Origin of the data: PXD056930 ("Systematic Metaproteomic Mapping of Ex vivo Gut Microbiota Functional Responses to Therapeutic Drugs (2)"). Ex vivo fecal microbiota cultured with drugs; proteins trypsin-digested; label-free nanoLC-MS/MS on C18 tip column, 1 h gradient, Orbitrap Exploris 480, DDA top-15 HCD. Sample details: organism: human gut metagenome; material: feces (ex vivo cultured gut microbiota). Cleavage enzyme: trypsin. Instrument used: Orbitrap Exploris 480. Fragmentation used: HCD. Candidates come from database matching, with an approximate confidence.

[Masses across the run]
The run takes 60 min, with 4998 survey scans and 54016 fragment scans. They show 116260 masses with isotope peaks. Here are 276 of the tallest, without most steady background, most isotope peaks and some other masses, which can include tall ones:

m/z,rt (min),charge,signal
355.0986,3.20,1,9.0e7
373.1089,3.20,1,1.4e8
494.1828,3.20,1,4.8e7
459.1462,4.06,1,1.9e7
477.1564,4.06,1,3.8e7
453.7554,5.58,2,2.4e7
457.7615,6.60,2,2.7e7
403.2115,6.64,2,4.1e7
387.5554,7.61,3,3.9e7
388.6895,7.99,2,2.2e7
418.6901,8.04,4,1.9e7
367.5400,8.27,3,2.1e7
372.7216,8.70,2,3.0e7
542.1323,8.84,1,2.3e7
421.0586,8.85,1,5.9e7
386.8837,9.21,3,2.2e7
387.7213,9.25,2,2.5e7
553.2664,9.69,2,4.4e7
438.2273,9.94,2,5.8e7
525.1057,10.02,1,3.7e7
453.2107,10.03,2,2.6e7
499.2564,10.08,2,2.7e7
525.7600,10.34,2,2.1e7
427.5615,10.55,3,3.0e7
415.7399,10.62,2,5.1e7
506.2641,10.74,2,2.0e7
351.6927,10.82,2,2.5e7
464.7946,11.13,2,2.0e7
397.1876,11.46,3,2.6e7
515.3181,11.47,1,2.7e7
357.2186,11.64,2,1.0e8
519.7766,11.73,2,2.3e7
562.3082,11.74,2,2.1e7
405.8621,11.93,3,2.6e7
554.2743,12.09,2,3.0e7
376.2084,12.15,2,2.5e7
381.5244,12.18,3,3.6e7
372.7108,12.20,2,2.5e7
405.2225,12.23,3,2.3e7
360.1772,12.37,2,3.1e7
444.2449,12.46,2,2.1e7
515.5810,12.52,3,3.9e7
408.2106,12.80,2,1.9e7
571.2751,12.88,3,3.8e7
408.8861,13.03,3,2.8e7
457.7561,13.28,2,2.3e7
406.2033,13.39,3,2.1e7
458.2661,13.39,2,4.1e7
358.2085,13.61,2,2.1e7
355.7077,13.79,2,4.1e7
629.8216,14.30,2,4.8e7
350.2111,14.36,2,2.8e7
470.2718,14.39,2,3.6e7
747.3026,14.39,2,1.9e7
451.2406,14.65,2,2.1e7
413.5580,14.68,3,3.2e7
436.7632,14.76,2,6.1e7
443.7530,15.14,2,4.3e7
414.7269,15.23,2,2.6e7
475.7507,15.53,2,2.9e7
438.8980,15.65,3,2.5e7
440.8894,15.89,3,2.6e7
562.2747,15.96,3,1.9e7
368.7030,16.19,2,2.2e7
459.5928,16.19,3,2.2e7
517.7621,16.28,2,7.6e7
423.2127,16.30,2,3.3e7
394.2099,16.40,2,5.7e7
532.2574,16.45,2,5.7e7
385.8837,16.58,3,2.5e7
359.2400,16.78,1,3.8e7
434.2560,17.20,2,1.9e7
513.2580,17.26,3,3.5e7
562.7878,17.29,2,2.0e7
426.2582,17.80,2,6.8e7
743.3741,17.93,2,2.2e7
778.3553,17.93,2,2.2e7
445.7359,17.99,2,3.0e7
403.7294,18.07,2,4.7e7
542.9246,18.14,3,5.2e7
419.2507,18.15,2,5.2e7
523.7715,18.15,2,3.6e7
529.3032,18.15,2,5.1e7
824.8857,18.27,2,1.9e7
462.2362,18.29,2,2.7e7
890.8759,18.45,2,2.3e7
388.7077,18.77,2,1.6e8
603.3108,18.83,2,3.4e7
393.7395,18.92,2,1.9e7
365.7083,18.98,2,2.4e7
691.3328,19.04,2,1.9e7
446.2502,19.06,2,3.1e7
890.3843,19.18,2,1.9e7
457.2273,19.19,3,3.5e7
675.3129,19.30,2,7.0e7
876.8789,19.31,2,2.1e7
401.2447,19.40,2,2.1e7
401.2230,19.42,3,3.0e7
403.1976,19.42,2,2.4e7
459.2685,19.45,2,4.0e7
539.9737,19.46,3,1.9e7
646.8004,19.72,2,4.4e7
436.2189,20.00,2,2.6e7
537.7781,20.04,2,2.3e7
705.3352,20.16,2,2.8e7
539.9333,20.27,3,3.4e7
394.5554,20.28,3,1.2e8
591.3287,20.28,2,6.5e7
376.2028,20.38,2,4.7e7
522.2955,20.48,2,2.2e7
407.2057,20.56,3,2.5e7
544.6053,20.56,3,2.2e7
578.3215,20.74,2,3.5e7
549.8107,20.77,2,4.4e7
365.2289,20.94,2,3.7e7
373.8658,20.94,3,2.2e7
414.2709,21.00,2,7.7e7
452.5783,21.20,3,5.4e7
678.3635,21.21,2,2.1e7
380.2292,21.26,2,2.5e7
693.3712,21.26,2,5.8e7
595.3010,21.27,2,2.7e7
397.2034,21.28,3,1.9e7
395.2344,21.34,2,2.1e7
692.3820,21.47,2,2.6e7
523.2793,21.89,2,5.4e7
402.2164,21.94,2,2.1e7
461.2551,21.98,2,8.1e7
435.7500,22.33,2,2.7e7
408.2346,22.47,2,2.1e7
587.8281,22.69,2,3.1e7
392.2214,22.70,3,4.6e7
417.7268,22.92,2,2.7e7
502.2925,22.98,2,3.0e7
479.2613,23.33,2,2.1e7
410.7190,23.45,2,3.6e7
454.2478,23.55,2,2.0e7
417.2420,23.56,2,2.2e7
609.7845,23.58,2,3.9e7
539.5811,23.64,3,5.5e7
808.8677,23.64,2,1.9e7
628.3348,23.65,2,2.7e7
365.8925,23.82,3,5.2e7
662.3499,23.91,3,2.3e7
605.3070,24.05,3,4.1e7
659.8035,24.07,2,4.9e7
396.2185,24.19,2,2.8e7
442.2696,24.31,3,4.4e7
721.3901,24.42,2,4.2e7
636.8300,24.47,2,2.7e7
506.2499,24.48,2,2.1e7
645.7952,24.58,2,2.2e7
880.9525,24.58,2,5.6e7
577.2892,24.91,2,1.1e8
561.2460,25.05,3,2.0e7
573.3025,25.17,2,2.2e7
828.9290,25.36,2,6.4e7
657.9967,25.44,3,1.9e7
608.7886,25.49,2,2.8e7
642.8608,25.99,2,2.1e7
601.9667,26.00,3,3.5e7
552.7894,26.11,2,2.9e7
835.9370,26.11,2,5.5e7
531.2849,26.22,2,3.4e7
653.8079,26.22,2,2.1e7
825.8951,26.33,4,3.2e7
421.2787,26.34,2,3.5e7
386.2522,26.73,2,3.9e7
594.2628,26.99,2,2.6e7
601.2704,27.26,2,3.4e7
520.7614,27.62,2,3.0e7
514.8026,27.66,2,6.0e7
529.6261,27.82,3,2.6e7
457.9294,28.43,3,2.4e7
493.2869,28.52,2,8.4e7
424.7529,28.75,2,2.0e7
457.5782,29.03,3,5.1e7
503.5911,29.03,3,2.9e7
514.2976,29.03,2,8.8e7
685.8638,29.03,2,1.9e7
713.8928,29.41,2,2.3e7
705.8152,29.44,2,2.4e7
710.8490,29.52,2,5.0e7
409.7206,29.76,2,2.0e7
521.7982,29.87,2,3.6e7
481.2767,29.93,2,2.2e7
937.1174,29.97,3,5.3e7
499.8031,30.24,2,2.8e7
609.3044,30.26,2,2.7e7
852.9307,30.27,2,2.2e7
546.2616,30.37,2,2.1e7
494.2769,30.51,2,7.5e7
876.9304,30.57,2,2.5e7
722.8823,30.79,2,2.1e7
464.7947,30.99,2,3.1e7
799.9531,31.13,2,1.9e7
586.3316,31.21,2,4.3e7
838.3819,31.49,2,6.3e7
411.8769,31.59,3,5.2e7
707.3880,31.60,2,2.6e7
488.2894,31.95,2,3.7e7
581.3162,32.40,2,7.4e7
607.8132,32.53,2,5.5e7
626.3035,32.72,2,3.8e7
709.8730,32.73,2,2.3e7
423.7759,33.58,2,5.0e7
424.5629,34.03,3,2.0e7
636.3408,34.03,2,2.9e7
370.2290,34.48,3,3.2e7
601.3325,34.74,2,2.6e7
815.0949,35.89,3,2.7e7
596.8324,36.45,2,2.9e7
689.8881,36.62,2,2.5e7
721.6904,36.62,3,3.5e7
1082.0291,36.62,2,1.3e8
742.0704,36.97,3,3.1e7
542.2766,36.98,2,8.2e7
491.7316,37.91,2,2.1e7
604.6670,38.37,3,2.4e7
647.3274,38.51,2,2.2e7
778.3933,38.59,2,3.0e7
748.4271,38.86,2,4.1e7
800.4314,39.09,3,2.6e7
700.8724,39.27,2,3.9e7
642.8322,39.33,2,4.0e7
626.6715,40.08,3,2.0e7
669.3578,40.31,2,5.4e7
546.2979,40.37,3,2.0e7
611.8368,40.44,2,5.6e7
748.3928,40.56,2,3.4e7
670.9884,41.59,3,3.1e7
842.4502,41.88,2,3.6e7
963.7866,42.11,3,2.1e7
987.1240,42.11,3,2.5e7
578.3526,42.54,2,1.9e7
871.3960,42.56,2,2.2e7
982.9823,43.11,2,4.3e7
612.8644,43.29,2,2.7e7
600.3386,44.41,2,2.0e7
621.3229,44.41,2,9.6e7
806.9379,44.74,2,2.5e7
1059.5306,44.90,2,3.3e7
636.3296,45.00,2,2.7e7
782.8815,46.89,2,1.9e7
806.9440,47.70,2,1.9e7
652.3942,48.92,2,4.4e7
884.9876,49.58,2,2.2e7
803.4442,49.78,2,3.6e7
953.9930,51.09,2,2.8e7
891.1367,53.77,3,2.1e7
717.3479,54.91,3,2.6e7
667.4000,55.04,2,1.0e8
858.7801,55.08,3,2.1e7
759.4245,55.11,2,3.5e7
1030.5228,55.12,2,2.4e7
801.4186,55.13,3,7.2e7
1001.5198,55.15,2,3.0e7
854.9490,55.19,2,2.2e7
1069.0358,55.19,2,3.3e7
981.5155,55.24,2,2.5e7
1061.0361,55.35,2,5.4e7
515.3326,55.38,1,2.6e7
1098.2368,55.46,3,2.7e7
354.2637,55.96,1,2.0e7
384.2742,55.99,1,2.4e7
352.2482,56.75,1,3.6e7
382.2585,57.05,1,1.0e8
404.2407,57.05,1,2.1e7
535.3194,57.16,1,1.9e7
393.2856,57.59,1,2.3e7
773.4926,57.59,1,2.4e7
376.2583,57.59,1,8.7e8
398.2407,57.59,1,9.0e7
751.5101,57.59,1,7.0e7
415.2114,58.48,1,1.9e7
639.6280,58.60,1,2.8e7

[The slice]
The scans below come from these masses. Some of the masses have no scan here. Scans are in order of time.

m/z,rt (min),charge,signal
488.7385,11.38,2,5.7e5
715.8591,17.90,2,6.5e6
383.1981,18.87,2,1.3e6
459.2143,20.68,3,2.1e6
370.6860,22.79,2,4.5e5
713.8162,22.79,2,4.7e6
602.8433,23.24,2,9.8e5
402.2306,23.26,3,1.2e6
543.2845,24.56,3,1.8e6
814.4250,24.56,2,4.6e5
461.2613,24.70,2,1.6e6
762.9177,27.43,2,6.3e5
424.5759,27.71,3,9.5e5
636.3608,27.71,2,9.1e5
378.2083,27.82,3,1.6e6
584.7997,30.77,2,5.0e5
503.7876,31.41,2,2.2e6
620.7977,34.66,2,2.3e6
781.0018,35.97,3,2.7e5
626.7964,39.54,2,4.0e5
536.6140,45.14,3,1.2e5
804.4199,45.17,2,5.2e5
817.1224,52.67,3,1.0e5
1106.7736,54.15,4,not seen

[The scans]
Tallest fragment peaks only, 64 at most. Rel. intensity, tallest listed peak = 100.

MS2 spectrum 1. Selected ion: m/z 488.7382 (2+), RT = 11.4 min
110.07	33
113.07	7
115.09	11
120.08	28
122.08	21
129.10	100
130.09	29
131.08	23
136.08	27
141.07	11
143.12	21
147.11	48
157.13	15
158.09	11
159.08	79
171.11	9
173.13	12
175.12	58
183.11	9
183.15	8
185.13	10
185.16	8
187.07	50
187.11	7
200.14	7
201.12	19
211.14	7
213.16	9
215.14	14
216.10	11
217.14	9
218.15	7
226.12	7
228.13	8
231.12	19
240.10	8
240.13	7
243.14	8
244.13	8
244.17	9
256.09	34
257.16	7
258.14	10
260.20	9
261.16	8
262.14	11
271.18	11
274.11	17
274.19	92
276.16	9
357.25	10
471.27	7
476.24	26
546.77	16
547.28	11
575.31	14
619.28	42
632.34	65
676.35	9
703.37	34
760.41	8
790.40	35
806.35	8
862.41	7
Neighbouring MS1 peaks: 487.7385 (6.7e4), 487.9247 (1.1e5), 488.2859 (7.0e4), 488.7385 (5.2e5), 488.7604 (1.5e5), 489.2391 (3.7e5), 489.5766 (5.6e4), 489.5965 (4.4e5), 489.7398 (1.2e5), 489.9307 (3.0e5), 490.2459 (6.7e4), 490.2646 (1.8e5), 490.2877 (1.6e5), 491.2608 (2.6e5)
Peak annotations: 158.09 y1-NH3, 159.08 a2, 175.12 y1, 187.07 b2, 187.11 internal VS, 216.10 internal SAG, 226.12 internal GVS-H2O, 228.13 internal AGV, 244.13 internal GVS, 256.09 b3-H2O, 257.16 y2-NH3, 274.11 b3, 274.19 y2, 476.24 y4, 575.31 y5, 632.34 y6, 703.37 y7, 790.40 y8
Peptide matches:
1) DASAGVSDVR (99%)

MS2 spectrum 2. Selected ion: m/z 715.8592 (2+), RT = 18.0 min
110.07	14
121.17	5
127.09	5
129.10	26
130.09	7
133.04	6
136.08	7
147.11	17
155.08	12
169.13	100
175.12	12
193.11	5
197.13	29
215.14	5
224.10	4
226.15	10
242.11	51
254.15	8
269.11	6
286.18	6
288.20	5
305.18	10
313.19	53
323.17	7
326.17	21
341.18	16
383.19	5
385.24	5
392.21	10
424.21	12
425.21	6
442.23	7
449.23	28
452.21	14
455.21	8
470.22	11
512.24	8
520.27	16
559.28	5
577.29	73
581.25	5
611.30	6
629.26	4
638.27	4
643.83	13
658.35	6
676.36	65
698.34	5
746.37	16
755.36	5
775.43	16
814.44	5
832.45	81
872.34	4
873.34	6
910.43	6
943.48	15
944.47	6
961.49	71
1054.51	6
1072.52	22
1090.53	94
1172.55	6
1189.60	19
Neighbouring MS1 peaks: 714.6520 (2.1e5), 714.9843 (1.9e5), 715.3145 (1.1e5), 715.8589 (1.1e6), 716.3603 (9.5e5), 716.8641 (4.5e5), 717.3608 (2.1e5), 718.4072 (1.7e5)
Peak annotations: 127.09 internal GP-CO, 129.10 y1-H2O, 130.09 y1-NH3, 147.11 y1, 155.08 internal GP, 169.13 internal PV-CO, 197.13 internal PV, 224.10 b3-H2O, 242.11 b3, 254.15 internal GPV, 305.18 y3, 313.19 a4, 323.17 b4-H2O, 326.17 internal PVE, 341.18 b4, 383.19 internal GPVE, 392.21 y4, 442.23 a5, 449.23 y5, 452.21 b5-H2O, 455.21 internal PVEE, 470.22 b5, 512.24 internal PVEEG, 520.27 y6, 559.28 y7-H2O, 577.29 y7, 581.25 b6-H2O, 638.27 b7-H2O, 643.83 y14 2+, 658.35 y8-H2O, 676.36 y8, 755.36 b8, 775.43 y9, 814.44 y10-H2O, 832.45 y10, 943.48 y11-H2O, 944.47 y11-NH3, 961.49 y11, 1072.52 y12-H2O, 1090.53 y12, 1189.60 y13
Peptide matches:
1) SGPVEEGVVGAGSGTK (99%)

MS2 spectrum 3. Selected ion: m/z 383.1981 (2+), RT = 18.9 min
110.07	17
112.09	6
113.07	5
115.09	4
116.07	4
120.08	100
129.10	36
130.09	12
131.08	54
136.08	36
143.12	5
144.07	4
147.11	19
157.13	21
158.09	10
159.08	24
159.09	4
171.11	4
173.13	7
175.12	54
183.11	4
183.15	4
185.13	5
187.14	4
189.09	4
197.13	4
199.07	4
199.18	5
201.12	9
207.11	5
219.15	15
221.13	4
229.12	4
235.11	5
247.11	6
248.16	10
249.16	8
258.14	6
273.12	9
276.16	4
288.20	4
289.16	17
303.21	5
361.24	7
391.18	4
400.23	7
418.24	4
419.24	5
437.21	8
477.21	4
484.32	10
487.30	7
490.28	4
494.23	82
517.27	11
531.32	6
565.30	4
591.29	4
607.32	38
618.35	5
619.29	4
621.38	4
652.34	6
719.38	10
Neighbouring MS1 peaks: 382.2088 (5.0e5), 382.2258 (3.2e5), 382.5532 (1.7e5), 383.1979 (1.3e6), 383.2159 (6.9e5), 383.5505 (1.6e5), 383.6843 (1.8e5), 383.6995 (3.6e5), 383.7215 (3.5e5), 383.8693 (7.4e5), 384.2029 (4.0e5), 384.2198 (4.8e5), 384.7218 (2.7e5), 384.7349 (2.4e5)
Peak annotations: no ion series assigned
Peptide matches: no confident match

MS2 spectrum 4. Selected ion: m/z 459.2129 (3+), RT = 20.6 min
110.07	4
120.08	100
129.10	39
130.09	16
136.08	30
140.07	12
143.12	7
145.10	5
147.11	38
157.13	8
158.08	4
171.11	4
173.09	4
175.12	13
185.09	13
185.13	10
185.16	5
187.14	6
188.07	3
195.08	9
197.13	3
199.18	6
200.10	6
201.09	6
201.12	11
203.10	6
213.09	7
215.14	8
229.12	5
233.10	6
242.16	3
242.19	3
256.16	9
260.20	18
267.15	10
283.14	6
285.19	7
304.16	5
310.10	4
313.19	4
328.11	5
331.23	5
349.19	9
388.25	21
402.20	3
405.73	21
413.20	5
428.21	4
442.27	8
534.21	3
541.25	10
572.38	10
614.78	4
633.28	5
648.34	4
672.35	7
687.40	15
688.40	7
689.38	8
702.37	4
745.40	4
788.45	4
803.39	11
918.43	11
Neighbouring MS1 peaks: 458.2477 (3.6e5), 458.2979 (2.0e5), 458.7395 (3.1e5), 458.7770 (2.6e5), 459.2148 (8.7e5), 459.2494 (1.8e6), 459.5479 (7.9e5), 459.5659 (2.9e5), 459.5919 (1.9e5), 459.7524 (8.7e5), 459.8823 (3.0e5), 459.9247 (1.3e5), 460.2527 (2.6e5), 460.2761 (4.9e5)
Peak annotations: 120.08 F immonium, 129.10 y1-H2O, 130.09 y1-NH3, 136.08 Y immonium, 147.11 y1, 267.15 a2, 402.20 y6 2+, 541.25 y8 2+, 614.78 y9 2+, 803.39 y6, 918.43 y7
Peptide matches:
1) FFYDQDRQEK (99%)

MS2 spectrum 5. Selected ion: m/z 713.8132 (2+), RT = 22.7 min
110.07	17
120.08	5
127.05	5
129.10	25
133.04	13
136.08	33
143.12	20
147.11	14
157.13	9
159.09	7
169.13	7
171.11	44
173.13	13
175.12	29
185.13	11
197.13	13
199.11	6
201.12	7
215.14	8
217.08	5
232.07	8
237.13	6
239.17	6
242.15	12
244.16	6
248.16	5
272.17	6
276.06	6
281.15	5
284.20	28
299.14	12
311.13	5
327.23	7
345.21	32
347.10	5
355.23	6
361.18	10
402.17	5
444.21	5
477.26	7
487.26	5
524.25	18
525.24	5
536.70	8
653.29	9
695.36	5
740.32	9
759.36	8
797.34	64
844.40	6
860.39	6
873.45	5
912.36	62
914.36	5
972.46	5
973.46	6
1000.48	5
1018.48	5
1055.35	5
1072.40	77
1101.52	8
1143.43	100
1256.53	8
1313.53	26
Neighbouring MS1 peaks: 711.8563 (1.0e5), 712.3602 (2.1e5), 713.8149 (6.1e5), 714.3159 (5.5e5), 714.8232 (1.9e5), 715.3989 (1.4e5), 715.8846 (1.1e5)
Peak annotations: 133.04 C(cam) immonium, 136.08 Y immonium, 143.12 a2, 157.13 internal IA-CO, 171.11 b2, 175.12 y1, 185.13 internal IA, 217.08 internal SE, 232.07 internal AC(cam), 242.15 internal GIA, 284.20 b3, 355.23 b4, 361.18 y3, 524.25 y4, 536.70 y9 2+, 653.29 y5, 740.32 y6, 797.34 y7, 912.36 y8, 1072.40 y9, 1143.43 y10, 1313.53 y12
Peptide matches:
1) IGIAC(cam)DGSEYGER (99%)

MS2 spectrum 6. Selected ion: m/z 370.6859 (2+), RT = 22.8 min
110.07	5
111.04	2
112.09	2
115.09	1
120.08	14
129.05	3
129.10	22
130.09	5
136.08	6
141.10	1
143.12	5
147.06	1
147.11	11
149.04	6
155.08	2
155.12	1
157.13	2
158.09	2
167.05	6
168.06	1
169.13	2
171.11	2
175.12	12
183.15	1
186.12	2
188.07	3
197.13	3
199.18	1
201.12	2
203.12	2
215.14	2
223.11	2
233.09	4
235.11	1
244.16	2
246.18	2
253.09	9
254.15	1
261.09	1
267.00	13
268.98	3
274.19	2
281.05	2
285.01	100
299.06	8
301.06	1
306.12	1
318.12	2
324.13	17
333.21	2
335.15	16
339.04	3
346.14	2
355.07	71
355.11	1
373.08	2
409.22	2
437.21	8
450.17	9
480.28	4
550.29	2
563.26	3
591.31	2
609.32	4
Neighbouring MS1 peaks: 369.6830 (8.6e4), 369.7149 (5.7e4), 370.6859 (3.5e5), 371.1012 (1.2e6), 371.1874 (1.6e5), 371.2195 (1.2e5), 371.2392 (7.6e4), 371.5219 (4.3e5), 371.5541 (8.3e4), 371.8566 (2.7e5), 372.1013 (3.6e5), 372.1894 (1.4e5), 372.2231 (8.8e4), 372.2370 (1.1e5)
Peak annotations: no ion series assigned
Peptide matches: no reliable match

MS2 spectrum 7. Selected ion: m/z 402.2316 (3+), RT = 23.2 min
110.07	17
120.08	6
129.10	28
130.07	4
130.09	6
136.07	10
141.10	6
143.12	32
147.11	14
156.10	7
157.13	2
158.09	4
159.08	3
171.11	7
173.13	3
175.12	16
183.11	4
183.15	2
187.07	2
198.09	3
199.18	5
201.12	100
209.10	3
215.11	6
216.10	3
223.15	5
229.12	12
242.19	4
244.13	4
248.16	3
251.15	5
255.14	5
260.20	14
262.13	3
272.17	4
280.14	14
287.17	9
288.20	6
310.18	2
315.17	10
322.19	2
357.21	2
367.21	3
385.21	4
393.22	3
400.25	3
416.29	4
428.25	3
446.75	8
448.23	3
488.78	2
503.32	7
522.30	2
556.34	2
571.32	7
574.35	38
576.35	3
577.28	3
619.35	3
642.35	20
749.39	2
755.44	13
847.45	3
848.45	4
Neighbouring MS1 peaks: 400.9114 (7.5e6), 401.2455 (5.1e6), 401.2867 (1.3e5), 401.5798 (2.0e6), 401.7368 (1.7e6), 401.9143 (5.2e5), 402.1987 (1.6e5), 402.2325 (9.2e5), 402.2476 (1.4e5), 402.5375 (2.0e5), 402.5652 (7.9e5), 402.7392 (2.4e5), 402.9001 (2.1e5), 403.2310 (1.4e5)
Peak annotations: 110.07 H immonium, 143.12 a2, 158.09 y1-NH3, 171.11 b2, 175.12 y1, 255.14 y2-NH3, 272.17 y2, 280.14 internal AAH, 322.19 internal AHI, 393.22 internal AAHI, 446.75 y8 2+, 571.32 y5, 642.35 y6, 755.44 y7
Peptide matches:
1) AVAAHIAGELPR (99%)

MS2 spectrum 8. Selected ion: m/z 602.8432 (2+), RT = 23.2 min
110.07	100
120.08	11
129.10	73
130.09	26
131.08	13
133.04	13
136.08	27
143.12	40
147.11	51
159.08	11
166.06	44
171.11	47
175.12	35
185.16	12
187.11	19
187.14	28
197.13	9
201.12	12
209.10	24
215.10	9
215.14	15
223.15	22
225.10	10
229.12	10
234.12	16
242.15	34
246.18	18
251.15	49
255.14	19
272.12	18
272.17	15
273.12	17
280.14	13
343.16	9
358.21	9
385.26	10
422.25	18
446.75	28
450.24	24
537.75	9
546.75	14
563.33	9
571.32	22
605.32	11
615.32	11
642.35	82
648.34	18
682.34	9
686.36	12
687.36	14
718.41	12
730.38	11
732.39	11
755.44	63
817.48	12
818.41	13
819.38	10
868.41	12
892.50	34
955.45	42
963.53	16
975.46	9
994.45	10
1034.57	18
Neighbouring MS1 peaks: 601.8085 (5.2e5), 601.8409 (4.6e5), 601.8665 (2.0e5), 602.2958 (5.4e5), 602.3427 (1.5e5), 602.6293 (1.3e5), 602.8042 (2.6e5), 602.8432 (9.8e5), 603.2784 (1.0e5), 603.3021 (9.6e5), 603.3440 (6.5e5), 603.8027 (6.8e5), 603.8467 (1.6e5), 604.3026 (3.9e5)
The same neutral mass as scan 7, at another charge and at about the same time. Recurring here: scan 7's b2, y1, y2, y5, y6, y7 and y8 2+.
Peak annotations: 110.07 H immonium, 143.12 a2, 171.11 b2, 175.12 y1, 209.10 internal AH, 223.15 internal HI-CO, 242.15 b3, 251.15 internal HI, 255.14 y2-NH3, 272.17 y2, 280.14 internal AAH, 385.26 y3, 422.25 a5, 446.75 y8 2+, 450.24 b5, 563.33 b6, 571.32 y5, 642.35 y6, 755.44 y7, 892.50 y8, 963.53 y9, 1034.57 y10
Peptide matches:
1) AVAAHIAGELPR (99%)
Probable second peptide in the scan: SAGGIVLTGSAAAK, charge 2, m/z 601.84; its peaks: 147.11 y1, 159.08 b2, 273.12 b4, 605.32 y7, 718.41 y8, 817.48 y9

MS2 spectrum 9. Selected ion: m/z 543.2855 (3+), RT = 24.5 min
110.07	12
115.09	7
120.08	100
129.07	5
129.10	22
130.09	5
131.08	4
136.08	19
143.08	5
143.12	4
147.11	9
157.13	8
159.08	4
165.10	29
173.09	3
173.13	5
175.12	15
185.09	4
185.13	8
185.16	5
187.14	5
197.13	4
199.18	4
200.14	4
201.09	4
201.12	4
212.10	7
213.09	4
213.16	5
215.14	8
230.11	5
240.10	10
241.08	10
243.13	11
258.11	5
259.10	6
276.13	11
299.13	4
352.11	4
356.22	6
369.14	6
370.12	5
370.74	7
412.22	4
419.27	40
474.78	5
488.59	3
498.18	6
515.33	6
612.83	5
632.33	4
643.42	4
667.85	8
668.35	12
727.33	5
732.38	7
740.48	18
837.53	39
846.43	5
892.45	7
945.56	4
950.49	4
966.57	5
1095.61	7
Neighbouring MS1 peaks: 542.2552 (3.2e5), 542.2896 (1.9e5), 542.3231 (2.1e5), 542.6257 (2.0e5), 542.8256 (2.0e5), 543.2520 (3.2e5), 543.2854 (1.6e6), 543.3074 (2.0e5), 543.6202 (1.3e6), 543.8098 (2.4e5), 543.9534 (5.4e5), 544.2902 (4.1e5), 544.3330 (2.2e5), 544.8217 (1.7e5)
Peak annotations: 120.08 F immonium, 175.12 y1, 230.11 internal QE-CO, 240.10 internal QE-H2O, 258.11 internal QE, 259.10 b2-NH3, 276.13 b2, 370.74 y6 2+, 419.27 y7 2+, 474.78 y8-H2O 2+, 515.33 y4, 612.83 y10 2+, 643.42 y5, 667.85 y11-H2O 2+, 668.35 y11-NH3 2+, 732.38 y12-NH3 2+, 740.48 y6, 837.53 y7, 966.57 y8, 1095.61 y9
Peptide matches:
1) FQQEEEPPKNLLR (99%)

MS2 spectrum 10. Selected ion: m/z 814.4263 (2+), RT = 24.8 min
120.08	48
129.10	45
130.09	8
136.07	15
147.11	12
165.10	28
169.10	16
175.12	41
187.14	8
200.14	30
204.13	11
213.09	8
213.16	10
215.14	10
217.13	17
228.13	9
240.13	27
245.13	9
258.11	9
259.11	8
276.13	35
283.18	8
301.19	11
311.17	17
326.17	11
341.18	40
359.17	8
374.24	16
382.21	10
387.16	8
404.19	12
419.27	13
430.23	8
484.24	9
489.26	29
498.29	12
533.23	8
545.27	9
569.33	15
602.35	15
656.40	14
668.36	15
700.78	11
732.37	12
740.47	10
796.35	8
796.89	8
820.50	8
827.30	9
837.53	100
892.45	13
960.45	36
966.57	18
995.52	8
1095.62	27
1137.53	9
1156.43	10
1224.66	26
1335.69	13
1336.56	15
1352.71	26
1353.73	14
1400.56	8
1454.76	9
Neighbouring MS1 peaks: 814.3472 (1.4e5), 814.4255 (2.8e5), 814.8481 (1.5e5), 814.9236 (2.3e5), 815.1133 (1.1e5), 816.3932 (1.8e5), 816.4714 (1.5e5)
Same neutral mass as scan 9, in a different charge state and at about the same time. Recurring here: that scan's b2, y1, y6, y7, y7 2+, y8 and y9.
Peak annotations: 120.08 F immonium, 175.12 y1, 259.11 b2-NH3, 276.13 b2, 387.16 b3-NH3, 404.19 b3, 419.27 y7 2+, 533.23 b4, 668.36 y11-NH3 2+, 732.37 y12-NH3 2+, 740.47 y6, 820.50 y7-NH3, 837.53 y7, 966.57 y8, 1095.62 y9, 1224.66 y10, 1335.69 y11-NH3, 1352.71 y11
Peptide matches:
1) FQQEEEPPKNLLR (99%)

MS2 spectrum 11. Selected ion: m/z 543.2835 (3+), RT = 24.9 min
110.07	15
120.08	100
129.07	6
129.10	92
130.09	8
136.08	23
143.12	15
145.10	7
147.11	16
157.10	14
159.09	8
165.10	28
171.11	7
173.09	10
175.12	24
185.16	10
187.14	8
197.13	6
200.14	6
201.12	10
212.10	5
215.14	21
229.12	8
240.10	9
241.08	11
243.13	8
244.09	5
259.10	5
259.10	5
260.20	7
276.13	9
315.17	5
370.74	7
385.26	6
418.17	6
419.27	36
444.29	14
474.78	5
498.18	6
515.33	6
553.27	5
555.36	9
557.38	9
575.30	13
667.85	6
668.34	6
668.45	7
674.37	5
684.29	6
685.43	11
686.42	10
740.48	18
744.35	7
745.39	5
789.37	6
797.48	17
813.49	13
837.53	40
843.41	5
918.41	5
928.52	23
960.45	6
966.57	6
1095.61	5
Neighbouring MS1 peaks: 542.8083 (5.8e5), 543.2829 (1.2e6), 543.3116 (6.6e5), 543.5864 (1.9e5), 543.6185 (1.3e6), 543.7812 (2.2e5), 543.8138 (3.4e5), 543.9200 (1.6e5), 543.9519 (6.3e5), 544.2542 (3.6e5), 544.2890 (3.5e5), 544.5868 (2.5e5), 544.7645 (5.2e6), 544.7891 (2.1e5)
Same precursor as scan 9 and at about the same time. The peaks in common include scan 9's y1, y4, y6, y6 2+, y7, y7 2+, y8 and y9.
Peak annotations: 120.08 F immonium, 175.12 y1, 259.10 b2-NH3, 276.13 b2, 370.74 y6 2+, 419.27 y7 2+, 474.78 y8-H2O 2+, 515.33 y4, 667.85 y11-H2O 2+, 668.34 y11-NH3 2+, 740.48 y6, 837.53 y7, 966.57 y8, 1095.61 y9
Peptide matches:
1) FQQEEEPPKNLLR (99%)

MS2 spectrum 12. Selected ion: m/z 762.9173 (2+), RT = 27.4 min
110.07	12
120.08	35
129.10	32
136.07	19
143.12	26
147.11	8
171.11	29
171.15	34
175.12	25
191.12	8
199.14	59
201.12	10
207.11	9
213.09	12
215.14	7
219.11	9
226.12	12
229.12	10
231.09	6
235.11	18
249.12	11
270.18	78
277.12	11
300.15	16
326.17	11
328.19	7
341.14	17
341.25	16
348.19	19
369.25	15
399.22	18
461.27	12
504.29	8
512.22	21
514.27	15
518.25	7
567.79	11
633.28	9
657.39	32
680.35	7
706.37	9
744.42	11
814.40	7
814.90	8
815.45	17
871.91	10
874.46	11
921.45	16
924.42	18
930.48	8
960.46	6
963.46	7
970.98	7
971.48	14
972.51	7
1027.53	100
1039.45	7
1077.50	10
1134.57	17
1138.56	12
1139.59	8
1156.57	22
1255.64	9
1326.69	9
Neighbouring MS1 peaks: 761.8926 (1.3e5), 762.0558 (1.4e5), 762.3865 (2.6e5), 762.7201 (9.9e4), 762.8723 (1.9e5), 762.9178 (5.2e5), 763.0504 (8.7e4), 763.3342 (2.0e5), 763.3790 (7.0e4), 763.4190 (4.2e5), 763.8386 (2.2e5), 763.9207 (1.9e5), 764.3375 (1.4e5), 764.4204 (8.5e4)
Peak annotations: 129.10 y1-H2O, 143.12 internal VA-CO, 147.11 y1, 171.11 internal VA, 171.15 a2, 199.14 b2, 201.12 internal LS, 213.09 internal PD, 229.12 internal VE, 270.18 b3, 300.15 internal AVE, 326.17 internal VEP, 341.25 a4, 348.19 y4, 369.25 b4, 399.22 y9-H2O 2+, 461.27 y5, 514.27 y11 2+, 657.39 y7, 744.42 y8, 815.45 y9, 930.48 y10, 1027.53 y11, 1138.56 y12-H2O, 1156.57 y12, 1255.64 y13, 1326.69 y14
Peptide matches:
1) VVAVEPDASPVLSGGK (99%)
Probable second peptide in the scan: FENPYLKDDVER, charge 2, m/z 762.87; its peaks: 175.12 y1, 277.12 b2, 518.25 y4, 633.28 y5, 874.46 y7, 1134.57 y9

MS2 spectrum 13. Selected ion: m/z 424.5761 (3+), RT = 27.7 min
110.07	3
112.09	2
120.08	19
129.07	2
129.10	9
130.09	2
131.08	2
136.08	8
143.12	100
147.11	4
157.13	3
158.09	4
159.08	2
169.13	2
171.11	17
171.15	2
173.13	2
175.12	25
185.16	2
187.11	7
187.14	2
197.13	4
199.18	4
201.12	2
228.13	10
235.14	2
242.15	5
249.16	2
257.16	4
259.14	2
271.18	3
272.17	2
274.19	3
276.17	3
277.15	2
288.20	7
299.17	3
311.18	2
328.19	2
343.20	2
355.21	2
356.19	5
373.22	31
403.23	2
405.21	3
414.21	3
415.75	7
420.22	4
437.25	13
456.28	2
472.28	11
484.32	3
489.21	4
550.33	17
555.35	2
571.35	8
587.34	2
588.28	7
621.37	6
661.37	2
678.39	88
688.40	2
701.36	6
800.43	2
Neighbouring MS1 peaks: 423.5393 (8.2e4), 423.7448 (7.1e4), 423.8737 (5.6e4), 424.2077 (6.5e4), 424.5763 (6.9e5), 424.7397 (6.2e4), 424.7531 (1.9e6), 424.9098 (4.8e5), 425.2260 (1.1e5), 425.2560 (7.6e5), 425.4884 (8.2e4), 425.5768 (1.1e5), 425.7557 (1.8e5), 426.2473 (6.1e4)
Peak annotations: 112.09 R-NH3 immonium, 158.09 y1-NH3, 175.12 y1, 187.11 y3 2+, 228.13 y4-NH3 2+, 259.14 y2-NH3, 276.17 y2, 328.19 internal DVL, 343.20 internal KDV, 355.21 y3-H2O, 356.19 y3-NH3, 373.22 y3, 456.28 internal KDVL, 472.28 y4, 489.21 b4, 571.35 y5, 588.28 b5, 701.36 b6, 800.43 b7
Peptide matches:
1) NMKDVLVVPTR (99%)

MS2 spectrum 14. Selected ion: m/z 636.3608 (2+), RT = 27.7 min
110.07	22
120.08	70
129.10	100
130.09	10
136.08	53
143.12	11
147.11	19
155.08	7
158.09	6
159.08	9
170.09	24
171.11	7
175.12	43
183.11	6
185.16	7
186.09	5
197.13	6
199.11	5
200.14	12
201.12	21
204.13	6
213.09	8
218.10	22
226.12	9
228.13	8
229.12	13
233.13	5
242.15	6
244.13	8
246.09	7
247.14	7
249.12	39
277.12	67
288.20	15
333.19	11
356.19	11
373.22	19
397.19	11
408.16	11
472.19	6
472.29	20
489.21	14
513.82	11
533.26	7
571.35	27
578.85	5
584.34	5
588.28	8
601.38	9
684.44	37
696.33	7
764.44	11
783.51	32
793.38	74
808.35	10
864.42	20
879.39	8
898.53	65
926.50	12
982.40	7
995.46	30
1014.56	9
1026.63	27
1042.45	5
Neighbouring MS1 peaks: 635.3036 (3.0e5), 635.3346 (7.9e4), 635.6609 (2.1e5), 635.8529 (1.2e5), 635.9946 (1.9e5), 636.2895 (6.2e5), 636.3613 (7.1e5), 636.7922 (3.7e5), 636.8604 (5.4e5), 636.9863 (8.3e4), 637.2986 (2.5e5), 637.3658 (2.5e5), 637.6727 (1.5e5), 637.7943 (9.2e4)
Same neutral mass as scan 13, at another charge and at about the same time. Recurring here: that scan's b4, b5, y1, y3, y4 and y5.
Peak annotations: 158.09 y1-NH3, 175.12 y1, 218.10 a2, 246.09 b2, 356.19 y3-NH3, 373.22 y3, 472.29 y4, 489.21 b4, 513.82 y9 2+, 571.35 y5, 588.28 b5, 684.44 y6, 783.51 y7, 898.53 y8, 1026.63 y9
Peptide matches:
1) NMKDVLVVPTR (99%)

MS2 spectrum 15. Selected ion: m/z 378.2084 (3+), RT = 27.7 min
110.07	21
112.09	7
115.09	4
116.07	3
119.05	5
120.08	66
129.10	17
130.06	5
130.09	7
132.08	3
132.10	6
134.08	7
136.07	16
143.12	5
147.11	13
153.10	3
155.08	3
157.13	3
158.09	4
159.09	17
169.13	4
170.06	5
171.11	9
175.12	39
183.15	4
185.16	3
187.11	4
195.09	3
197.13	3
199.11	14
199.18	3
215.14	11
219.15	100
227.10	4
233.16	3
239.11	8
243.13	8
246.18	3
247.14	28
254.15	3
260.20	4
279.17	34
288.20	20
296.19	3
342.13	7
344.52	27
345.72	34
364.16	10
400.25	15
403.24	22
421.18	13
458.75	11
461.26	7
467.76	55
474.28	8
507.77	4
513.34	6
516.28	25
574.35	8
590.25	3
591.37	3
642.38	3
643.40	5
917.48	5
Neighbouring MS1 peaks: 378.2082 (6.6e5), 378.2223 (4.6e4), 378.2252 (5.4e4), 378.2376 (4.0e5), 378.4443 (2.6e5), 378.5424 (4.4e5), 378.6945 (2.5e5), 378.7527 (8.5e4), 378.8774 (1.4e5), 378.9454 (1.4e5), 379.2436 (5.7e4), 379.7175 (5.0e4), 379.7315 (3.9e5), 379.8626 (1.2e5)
Peak annotations: 112.09 R-NH3 immonium, 120.08 F immonium, 158.09 y1-NH3, 171.11 a2, 175.12 y1, 199.11 b2, 296.19 y4 2+, 342.13 internal PED, 344.52 y8 3+, 345.72 y5 2+, 403.24 y6 2+, 458.75 y7-H2O 2+, 461.26 y3-NH3, 467.76 y7 2+, 507.77 y8-NH3 2+, 516.28 y8 2+, 574.35 y4-NH3, 591.37 y4, 917.48 y7-NH3
Peptide matches:
1) TPEDVLFRR (99%)

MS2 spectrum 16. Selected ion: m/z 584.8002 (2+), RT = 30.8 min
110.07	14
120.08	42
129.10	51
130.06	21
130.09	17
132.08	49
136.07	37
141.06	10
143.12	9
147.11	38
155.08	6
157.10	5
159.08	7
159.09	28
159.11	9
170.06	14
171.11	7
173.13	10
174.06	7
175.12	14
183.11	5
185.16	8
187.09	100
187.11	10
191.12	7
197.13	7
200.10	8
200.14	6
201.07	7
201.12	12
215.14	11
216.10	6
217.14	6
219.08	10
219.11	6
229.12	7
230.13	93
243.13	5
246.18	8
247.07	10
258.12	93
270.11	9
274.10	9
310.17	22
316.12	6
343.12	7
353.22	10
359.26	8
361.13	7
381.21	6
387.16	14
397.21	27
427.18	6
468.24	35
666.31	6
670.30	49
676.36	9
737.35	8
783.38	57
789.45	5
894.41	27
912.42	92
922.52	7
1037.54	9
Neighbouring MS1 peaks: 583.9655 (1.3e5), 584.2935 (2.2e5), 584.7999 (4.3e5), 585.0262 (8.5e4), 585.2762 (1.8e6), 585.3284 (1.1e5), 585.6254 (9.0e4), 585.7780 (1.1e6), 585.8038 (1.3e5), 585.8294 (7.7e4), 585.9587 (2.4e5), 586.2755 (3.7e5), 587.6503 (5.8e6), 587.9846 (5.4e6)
Peak annotations: 129.10 y1-H2O, 130.09 y1-NH3, 136.07 Y immonium, 147.11 y1, 219.08 a2, 246.18 y2, 247.07 b2, 359.26 y3, 922.52 y8, 1037.54 y9
Peptide matches:
1) MDGTEYIIVK (90%)
Probable second peptide in the scan: AWELSDASYK, charge 2, m/z 585.27; its peaks: 258.12 b2, 310.17 y2, 387.16 b3, 397.21 y3, 468.24 y4, 670.30 y6, 783.38 y7, 912.42 y8

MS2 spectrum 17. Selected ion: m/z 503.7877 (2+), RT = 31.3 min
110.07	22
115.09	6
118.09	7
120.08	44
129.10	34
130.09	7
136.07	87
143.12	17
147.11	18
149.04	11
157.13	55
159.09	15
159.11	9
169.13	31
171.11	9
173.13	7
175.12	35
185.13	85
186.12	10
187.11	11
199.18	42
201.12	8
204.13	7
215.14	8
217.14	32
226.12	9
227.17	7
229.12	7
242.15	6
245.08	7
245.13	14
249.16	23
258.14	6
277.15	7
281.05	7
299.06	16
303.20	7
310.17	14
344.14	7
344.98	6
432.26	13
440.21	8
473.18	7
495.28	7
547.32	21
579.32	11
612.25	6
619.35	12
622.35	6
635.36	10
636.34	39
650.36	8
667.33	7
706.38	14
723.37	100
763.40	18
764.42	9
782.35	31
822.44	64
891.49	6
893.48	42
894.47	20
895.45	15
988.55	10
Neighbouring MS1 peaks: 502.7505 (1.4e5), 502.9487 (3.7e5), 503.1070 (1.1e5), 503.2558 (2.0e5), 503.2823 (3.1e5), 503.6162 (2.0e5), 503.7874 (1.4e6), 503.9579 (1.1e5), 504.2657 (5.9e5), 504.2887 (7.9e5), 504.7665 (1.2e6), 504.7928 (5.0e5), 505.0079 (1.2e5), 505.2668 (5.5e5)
Peak annotations: 120.08 F immonium, 157.13 a2, 175.12 y1, 185.13 b2, 258.14 internal AVS, 432.26 y4, 579.32 y5, 636.34 y6, 723.37 y7, 822.44 y8, 893.48 y9
Peptide matches:
1) IAVSGFGSIR (99%)

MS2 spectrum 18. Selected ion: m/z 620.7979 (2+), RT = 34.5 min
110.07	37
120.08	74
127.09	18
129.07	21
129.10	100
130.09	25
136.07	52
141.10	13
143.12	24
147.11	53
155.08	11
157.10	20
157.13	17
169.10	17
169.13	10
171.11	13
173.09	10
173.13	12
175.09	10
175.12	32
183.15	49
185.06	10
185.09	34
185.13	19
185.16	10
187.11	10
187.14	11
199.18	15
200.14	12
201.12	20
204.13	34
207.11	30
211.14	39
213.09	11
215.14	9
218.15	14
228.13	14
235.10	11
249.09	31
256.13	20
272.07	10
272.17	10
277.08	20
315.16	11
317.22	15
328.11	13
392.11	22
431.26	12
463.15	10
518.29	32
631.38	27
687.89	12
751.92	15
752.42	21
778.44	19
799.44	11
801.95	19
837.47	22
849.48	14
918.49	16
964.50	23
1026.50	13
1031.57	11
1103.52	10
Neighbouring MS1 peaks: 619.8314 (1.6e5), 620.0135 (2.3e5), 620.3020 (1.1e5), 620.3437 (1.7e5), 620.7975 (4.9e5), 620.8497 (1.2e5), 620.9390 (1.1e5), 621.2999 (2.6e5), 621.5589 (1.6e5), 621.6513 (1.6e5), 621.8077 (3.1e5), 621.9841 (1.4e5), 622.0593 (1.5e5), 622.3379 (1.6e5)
Peak annotations: 120.08 F immonium, 129.10 y1-H2O, 130.09 y1-NH3, 147.11 y1, 187.11 y2-NH3, 204.13 y2, 213.09 b2-CH4SO, 249.09 a2, 277.08 b2, 315.16 internal LSN, 317.22 y3, 328.11 b3-CH4SO, 392.11 b3, 431.26 y4, 463.15 b4, 518.29 y5, 631.38 y6, 778.44 y7, 849.48 y8, 964.50 y9
Peptide matches:
1) M(ox)EDAFLSNLGK (99%)

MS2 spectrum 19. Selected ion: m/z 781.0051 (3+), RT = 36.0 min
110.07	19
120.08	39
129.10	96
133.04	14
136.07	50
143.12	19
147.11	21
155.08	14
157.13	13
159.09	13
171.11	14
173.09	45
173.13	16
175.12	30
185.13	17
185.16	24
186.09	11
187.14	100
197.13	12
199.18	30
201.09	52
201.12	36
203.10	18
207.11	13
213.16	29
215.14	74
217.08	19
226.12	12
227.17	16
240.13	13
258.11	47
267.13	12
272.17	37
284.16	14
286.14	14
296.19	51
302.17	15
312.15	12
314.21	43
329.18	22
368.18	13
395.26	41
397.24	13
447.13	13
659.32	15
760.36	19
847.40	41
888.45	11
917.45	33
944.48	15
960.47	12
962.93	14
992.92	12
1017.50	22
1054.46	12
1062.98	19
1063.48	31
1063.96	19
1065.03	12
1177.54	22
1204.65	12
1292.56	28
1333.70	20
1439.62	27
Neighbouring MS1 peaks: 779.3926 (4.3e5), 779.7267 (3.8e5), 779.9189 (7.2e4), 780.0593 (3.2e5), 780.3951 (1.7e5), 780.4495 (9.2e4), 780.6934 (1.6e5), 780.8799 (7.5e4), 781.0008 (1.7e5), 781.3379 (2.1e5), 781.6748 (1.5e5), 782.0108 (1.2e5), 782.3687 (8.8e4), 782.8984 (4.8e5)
Peak annotations: 110.07 H immonium, 120.08 F immonium, 133.04 C(cam) immonium, 136.07 Y immonium, 173.09 a2, 175.12 y1, 201.09 b2, 258.11 b3, 272.17 y2, 284.16 internal LST-H2O, 286.14 internal EGV, 302.17 internal LST, 447.13 internal SEDD, 659.32 y5, 847.40 y7, 1017.50 y9, 1177.54 y10, 1292.56 y11, 1439.62 y12
Peptide matches:
1) AEGVSEDDVFDC(cam)GLSTYSHPR (99%)

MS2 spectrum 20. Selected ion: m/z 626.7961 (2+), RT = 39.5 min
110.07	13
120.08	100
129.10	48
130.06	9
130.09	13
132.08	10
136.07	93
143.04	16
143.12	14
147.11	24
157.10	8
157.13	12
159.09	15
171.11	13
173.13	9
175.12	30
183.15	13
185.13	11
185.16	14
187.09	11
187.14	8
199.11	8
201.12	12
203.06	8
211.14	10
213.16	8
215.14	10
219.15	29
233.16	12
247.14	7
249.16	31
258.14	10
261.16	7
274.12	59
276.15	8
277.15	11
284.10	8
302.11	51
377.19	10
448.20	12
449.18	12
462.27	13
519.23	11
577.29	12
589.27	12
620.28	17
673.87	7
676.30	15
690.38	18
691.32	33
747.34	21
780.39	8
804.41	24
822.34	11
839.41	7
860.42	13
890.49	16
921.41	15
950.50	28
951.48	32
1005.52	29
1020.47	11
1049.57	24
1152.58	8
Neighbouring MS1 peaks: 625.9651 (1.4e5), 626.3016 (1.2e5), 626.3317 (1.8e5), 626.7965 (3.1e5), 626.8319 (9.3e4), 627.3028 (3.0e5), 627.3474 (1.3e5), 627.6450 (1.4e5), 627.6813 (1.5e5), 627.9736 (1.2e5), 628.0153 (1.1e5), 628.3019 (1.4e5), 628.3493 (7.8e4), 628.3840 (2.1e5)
Peak annotations: no ion series assigned
Peptide matches: no confident match

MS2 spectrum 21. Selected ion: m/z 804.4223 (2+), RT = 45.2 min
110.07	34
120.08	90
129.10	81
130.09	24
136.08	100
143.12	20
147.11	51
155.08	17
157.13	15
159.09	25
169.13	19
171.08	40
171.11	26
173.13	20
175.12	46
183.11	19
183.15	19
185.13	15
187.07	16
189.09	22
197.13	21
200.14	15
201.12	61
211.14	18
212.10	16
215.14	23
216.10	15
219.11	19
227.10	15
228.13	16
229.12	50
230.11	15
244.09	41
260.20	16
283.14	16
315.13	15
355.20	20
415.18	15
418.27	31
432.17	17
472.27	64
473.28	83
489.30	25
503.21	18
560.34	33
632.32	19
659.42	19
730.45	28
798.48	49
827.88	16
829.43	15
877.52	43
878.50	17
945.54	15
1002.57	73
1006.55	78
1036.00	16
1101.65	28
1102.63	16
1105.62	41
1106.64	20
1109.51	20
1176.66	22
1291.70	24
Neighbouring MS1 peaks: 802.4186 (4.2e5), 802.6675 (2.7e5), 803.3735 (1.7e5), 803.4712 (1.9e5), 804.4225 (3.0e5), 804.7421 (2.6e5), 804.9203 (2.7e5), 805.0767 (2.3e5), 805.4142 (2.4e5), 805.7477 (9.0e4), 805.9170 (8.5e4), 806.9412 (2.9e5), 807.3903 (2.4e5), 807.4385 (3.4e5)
Peak annotations: 120.08 F immonium, 129.10 y1-H2O, 130.09 y1-NH3, 147.11 y1, 171.08 b2-H2O, 189.09 b2, 212.10 internal AAS-H2O, 230.11 internal AAS, 260.20 y2, 315.13 internal QDA, 415.18 internal DAVE, 418.27 y4, 432.17 b4, 472.27 y5-NH3, 489.30 y5, 503.21 b5, 560.34 y6, 659.42 y7, 730.45 y8, 877.52 y9, 1006.55 y10, 1105.62 y11, 1176.66 y12, 1291.70 y13
Peptide matches:
1) STQDAVEFAVAASALK (90%)

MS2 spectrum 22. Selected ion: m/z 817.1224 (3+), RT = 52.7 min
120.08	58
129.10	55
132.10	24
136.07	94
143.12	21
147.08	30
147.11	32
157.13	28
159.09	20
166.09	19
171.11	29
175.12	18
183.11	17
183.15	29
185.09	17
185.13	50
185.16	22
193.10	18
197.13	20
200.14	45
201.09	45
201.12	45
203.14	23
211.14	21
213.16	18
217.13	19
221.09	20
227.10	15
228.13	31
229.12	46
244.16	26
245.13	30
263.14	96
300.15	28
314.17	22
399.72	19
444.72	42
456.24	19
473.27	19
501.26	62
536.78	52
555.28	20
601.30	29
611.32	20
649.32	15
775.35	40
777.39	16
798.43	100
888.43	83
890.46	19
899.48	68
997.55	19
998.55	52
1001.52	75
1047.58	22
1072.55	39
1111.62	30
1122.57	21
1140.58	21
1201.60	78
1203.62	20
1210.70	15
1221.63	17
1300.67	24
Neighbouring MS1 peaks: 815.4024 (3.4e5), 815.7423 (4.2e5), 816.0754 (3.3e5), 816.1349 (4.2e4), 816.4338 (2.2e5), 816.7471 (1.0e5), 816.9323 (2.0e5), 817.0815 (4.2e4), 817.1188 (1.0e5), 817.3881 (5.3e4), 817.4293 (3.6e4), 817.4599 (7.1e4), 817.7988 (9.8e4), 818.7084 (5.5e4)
Peak annotations: 129.10 y1-H2O, 147.11 y1, 157.13 a2, 185.13 b2, 228.13 y5-H2O 2+, 244.16 y2, 399.72 y8 2+, 456.24 b5, 473.27 y5, 555.28 internal PIDTGA, 798.43 y8, 899.48 y9, 997.55 y20 2+, 998.55 y10, 1111.62 y11, 1122.57 b12-H2O, 1140.58 b12, 1210.70 y12, 1221.63 b13-H2O
Peptide matches:
1) ALVGDLVQAGDTVVLVTPIDTGAPK (90%)

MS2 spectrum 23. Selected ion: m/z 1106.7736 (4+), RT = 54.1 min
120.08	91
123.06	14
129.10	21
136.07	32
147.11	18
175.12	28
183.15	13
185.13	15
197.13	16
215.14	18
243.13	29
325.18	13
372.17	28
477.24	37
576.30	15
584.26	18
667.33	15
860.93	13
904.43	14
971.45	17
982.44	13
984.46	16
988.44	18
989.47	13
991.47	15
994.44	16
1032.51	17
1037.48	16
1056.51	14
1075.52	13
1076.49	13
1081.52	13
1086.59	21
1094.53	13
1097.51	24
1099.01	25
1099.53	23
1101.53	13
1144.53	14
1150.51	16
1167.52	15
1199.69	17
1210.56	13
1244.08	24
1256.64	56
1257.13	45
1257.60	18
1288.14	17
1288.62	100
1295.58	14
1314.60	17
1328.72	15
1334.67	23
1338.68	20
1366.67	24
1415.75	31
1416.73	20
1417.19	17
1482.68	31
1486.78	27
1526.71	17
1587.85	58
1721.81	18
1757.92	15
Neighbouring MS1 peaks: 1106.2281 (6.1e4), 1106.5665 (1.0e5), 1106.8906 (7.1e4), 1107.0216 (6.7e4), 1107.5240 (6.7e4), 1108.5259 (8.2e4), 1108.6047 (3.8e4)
Peak annotations: 120.08 F immonium, 136.07 Y immonium, 175.12 y1, 667.33 b6, 860.93 y15 2+, 904.43 y16 2+, 982.44 b9, 988.44 y26 3+, 1037.48 y27 3+, 1150.51 b11-NH3, 1167.52 b11, 1244.08 y22 2+, 1314.60 b12, 1721.81 y30 2+
Peptide matches:
1) NPQVDIAEDNAFFPSEYSLSQYTSPVSDLDGVDYPKPYR (60%)

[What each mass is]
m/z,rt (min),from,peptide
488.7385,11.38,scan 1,DASAGVSDVR
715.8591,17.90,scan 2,SGPVEEGVVGAGSGTK
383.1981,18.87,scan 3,unlabelled
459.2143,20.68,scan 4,FFYDQDRQEK
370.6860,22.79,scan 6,unlabelled
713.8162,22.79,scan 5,IGIAC(cam)DGSEYGER
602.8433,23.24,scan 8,AVAAHIAGELPR
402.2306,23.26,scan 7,AVAAHIAGELPR
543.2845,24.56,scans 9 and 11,FQQEEEPPKNLLR
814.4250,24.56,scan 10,FQQEEEPPKNLLR
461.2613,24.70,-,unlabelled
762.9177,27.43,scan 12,VVAVEPDASPVLSGGK
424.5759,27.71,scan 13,NMKDVLVVPTR
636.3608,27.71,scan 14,NMKDVLVVPTR
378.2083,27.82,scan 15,TPEDVLFRR
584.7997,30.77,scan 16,MDGTEYIIVK
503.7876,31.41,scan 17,IAVSGFGSIR
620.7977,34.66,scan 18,M(ox)EDAFLSNLGK
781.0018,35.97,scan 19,AEGVSEDDVFDC(cam)GLSTYSHPR
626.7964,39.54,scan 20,unlabelled
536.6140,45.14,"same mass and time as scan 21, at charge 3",STQDAVEFAVAASALK
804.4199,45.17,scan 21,STQDAVEFAVAASALK
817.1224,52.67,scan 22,ALVGDLVQAGDTVVLVTPIDTGAPK
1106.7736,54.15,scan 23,NPQVDIAEDNAFFPSEYSLSQYTSPVSDLDGVDYPKPYR (uncertain)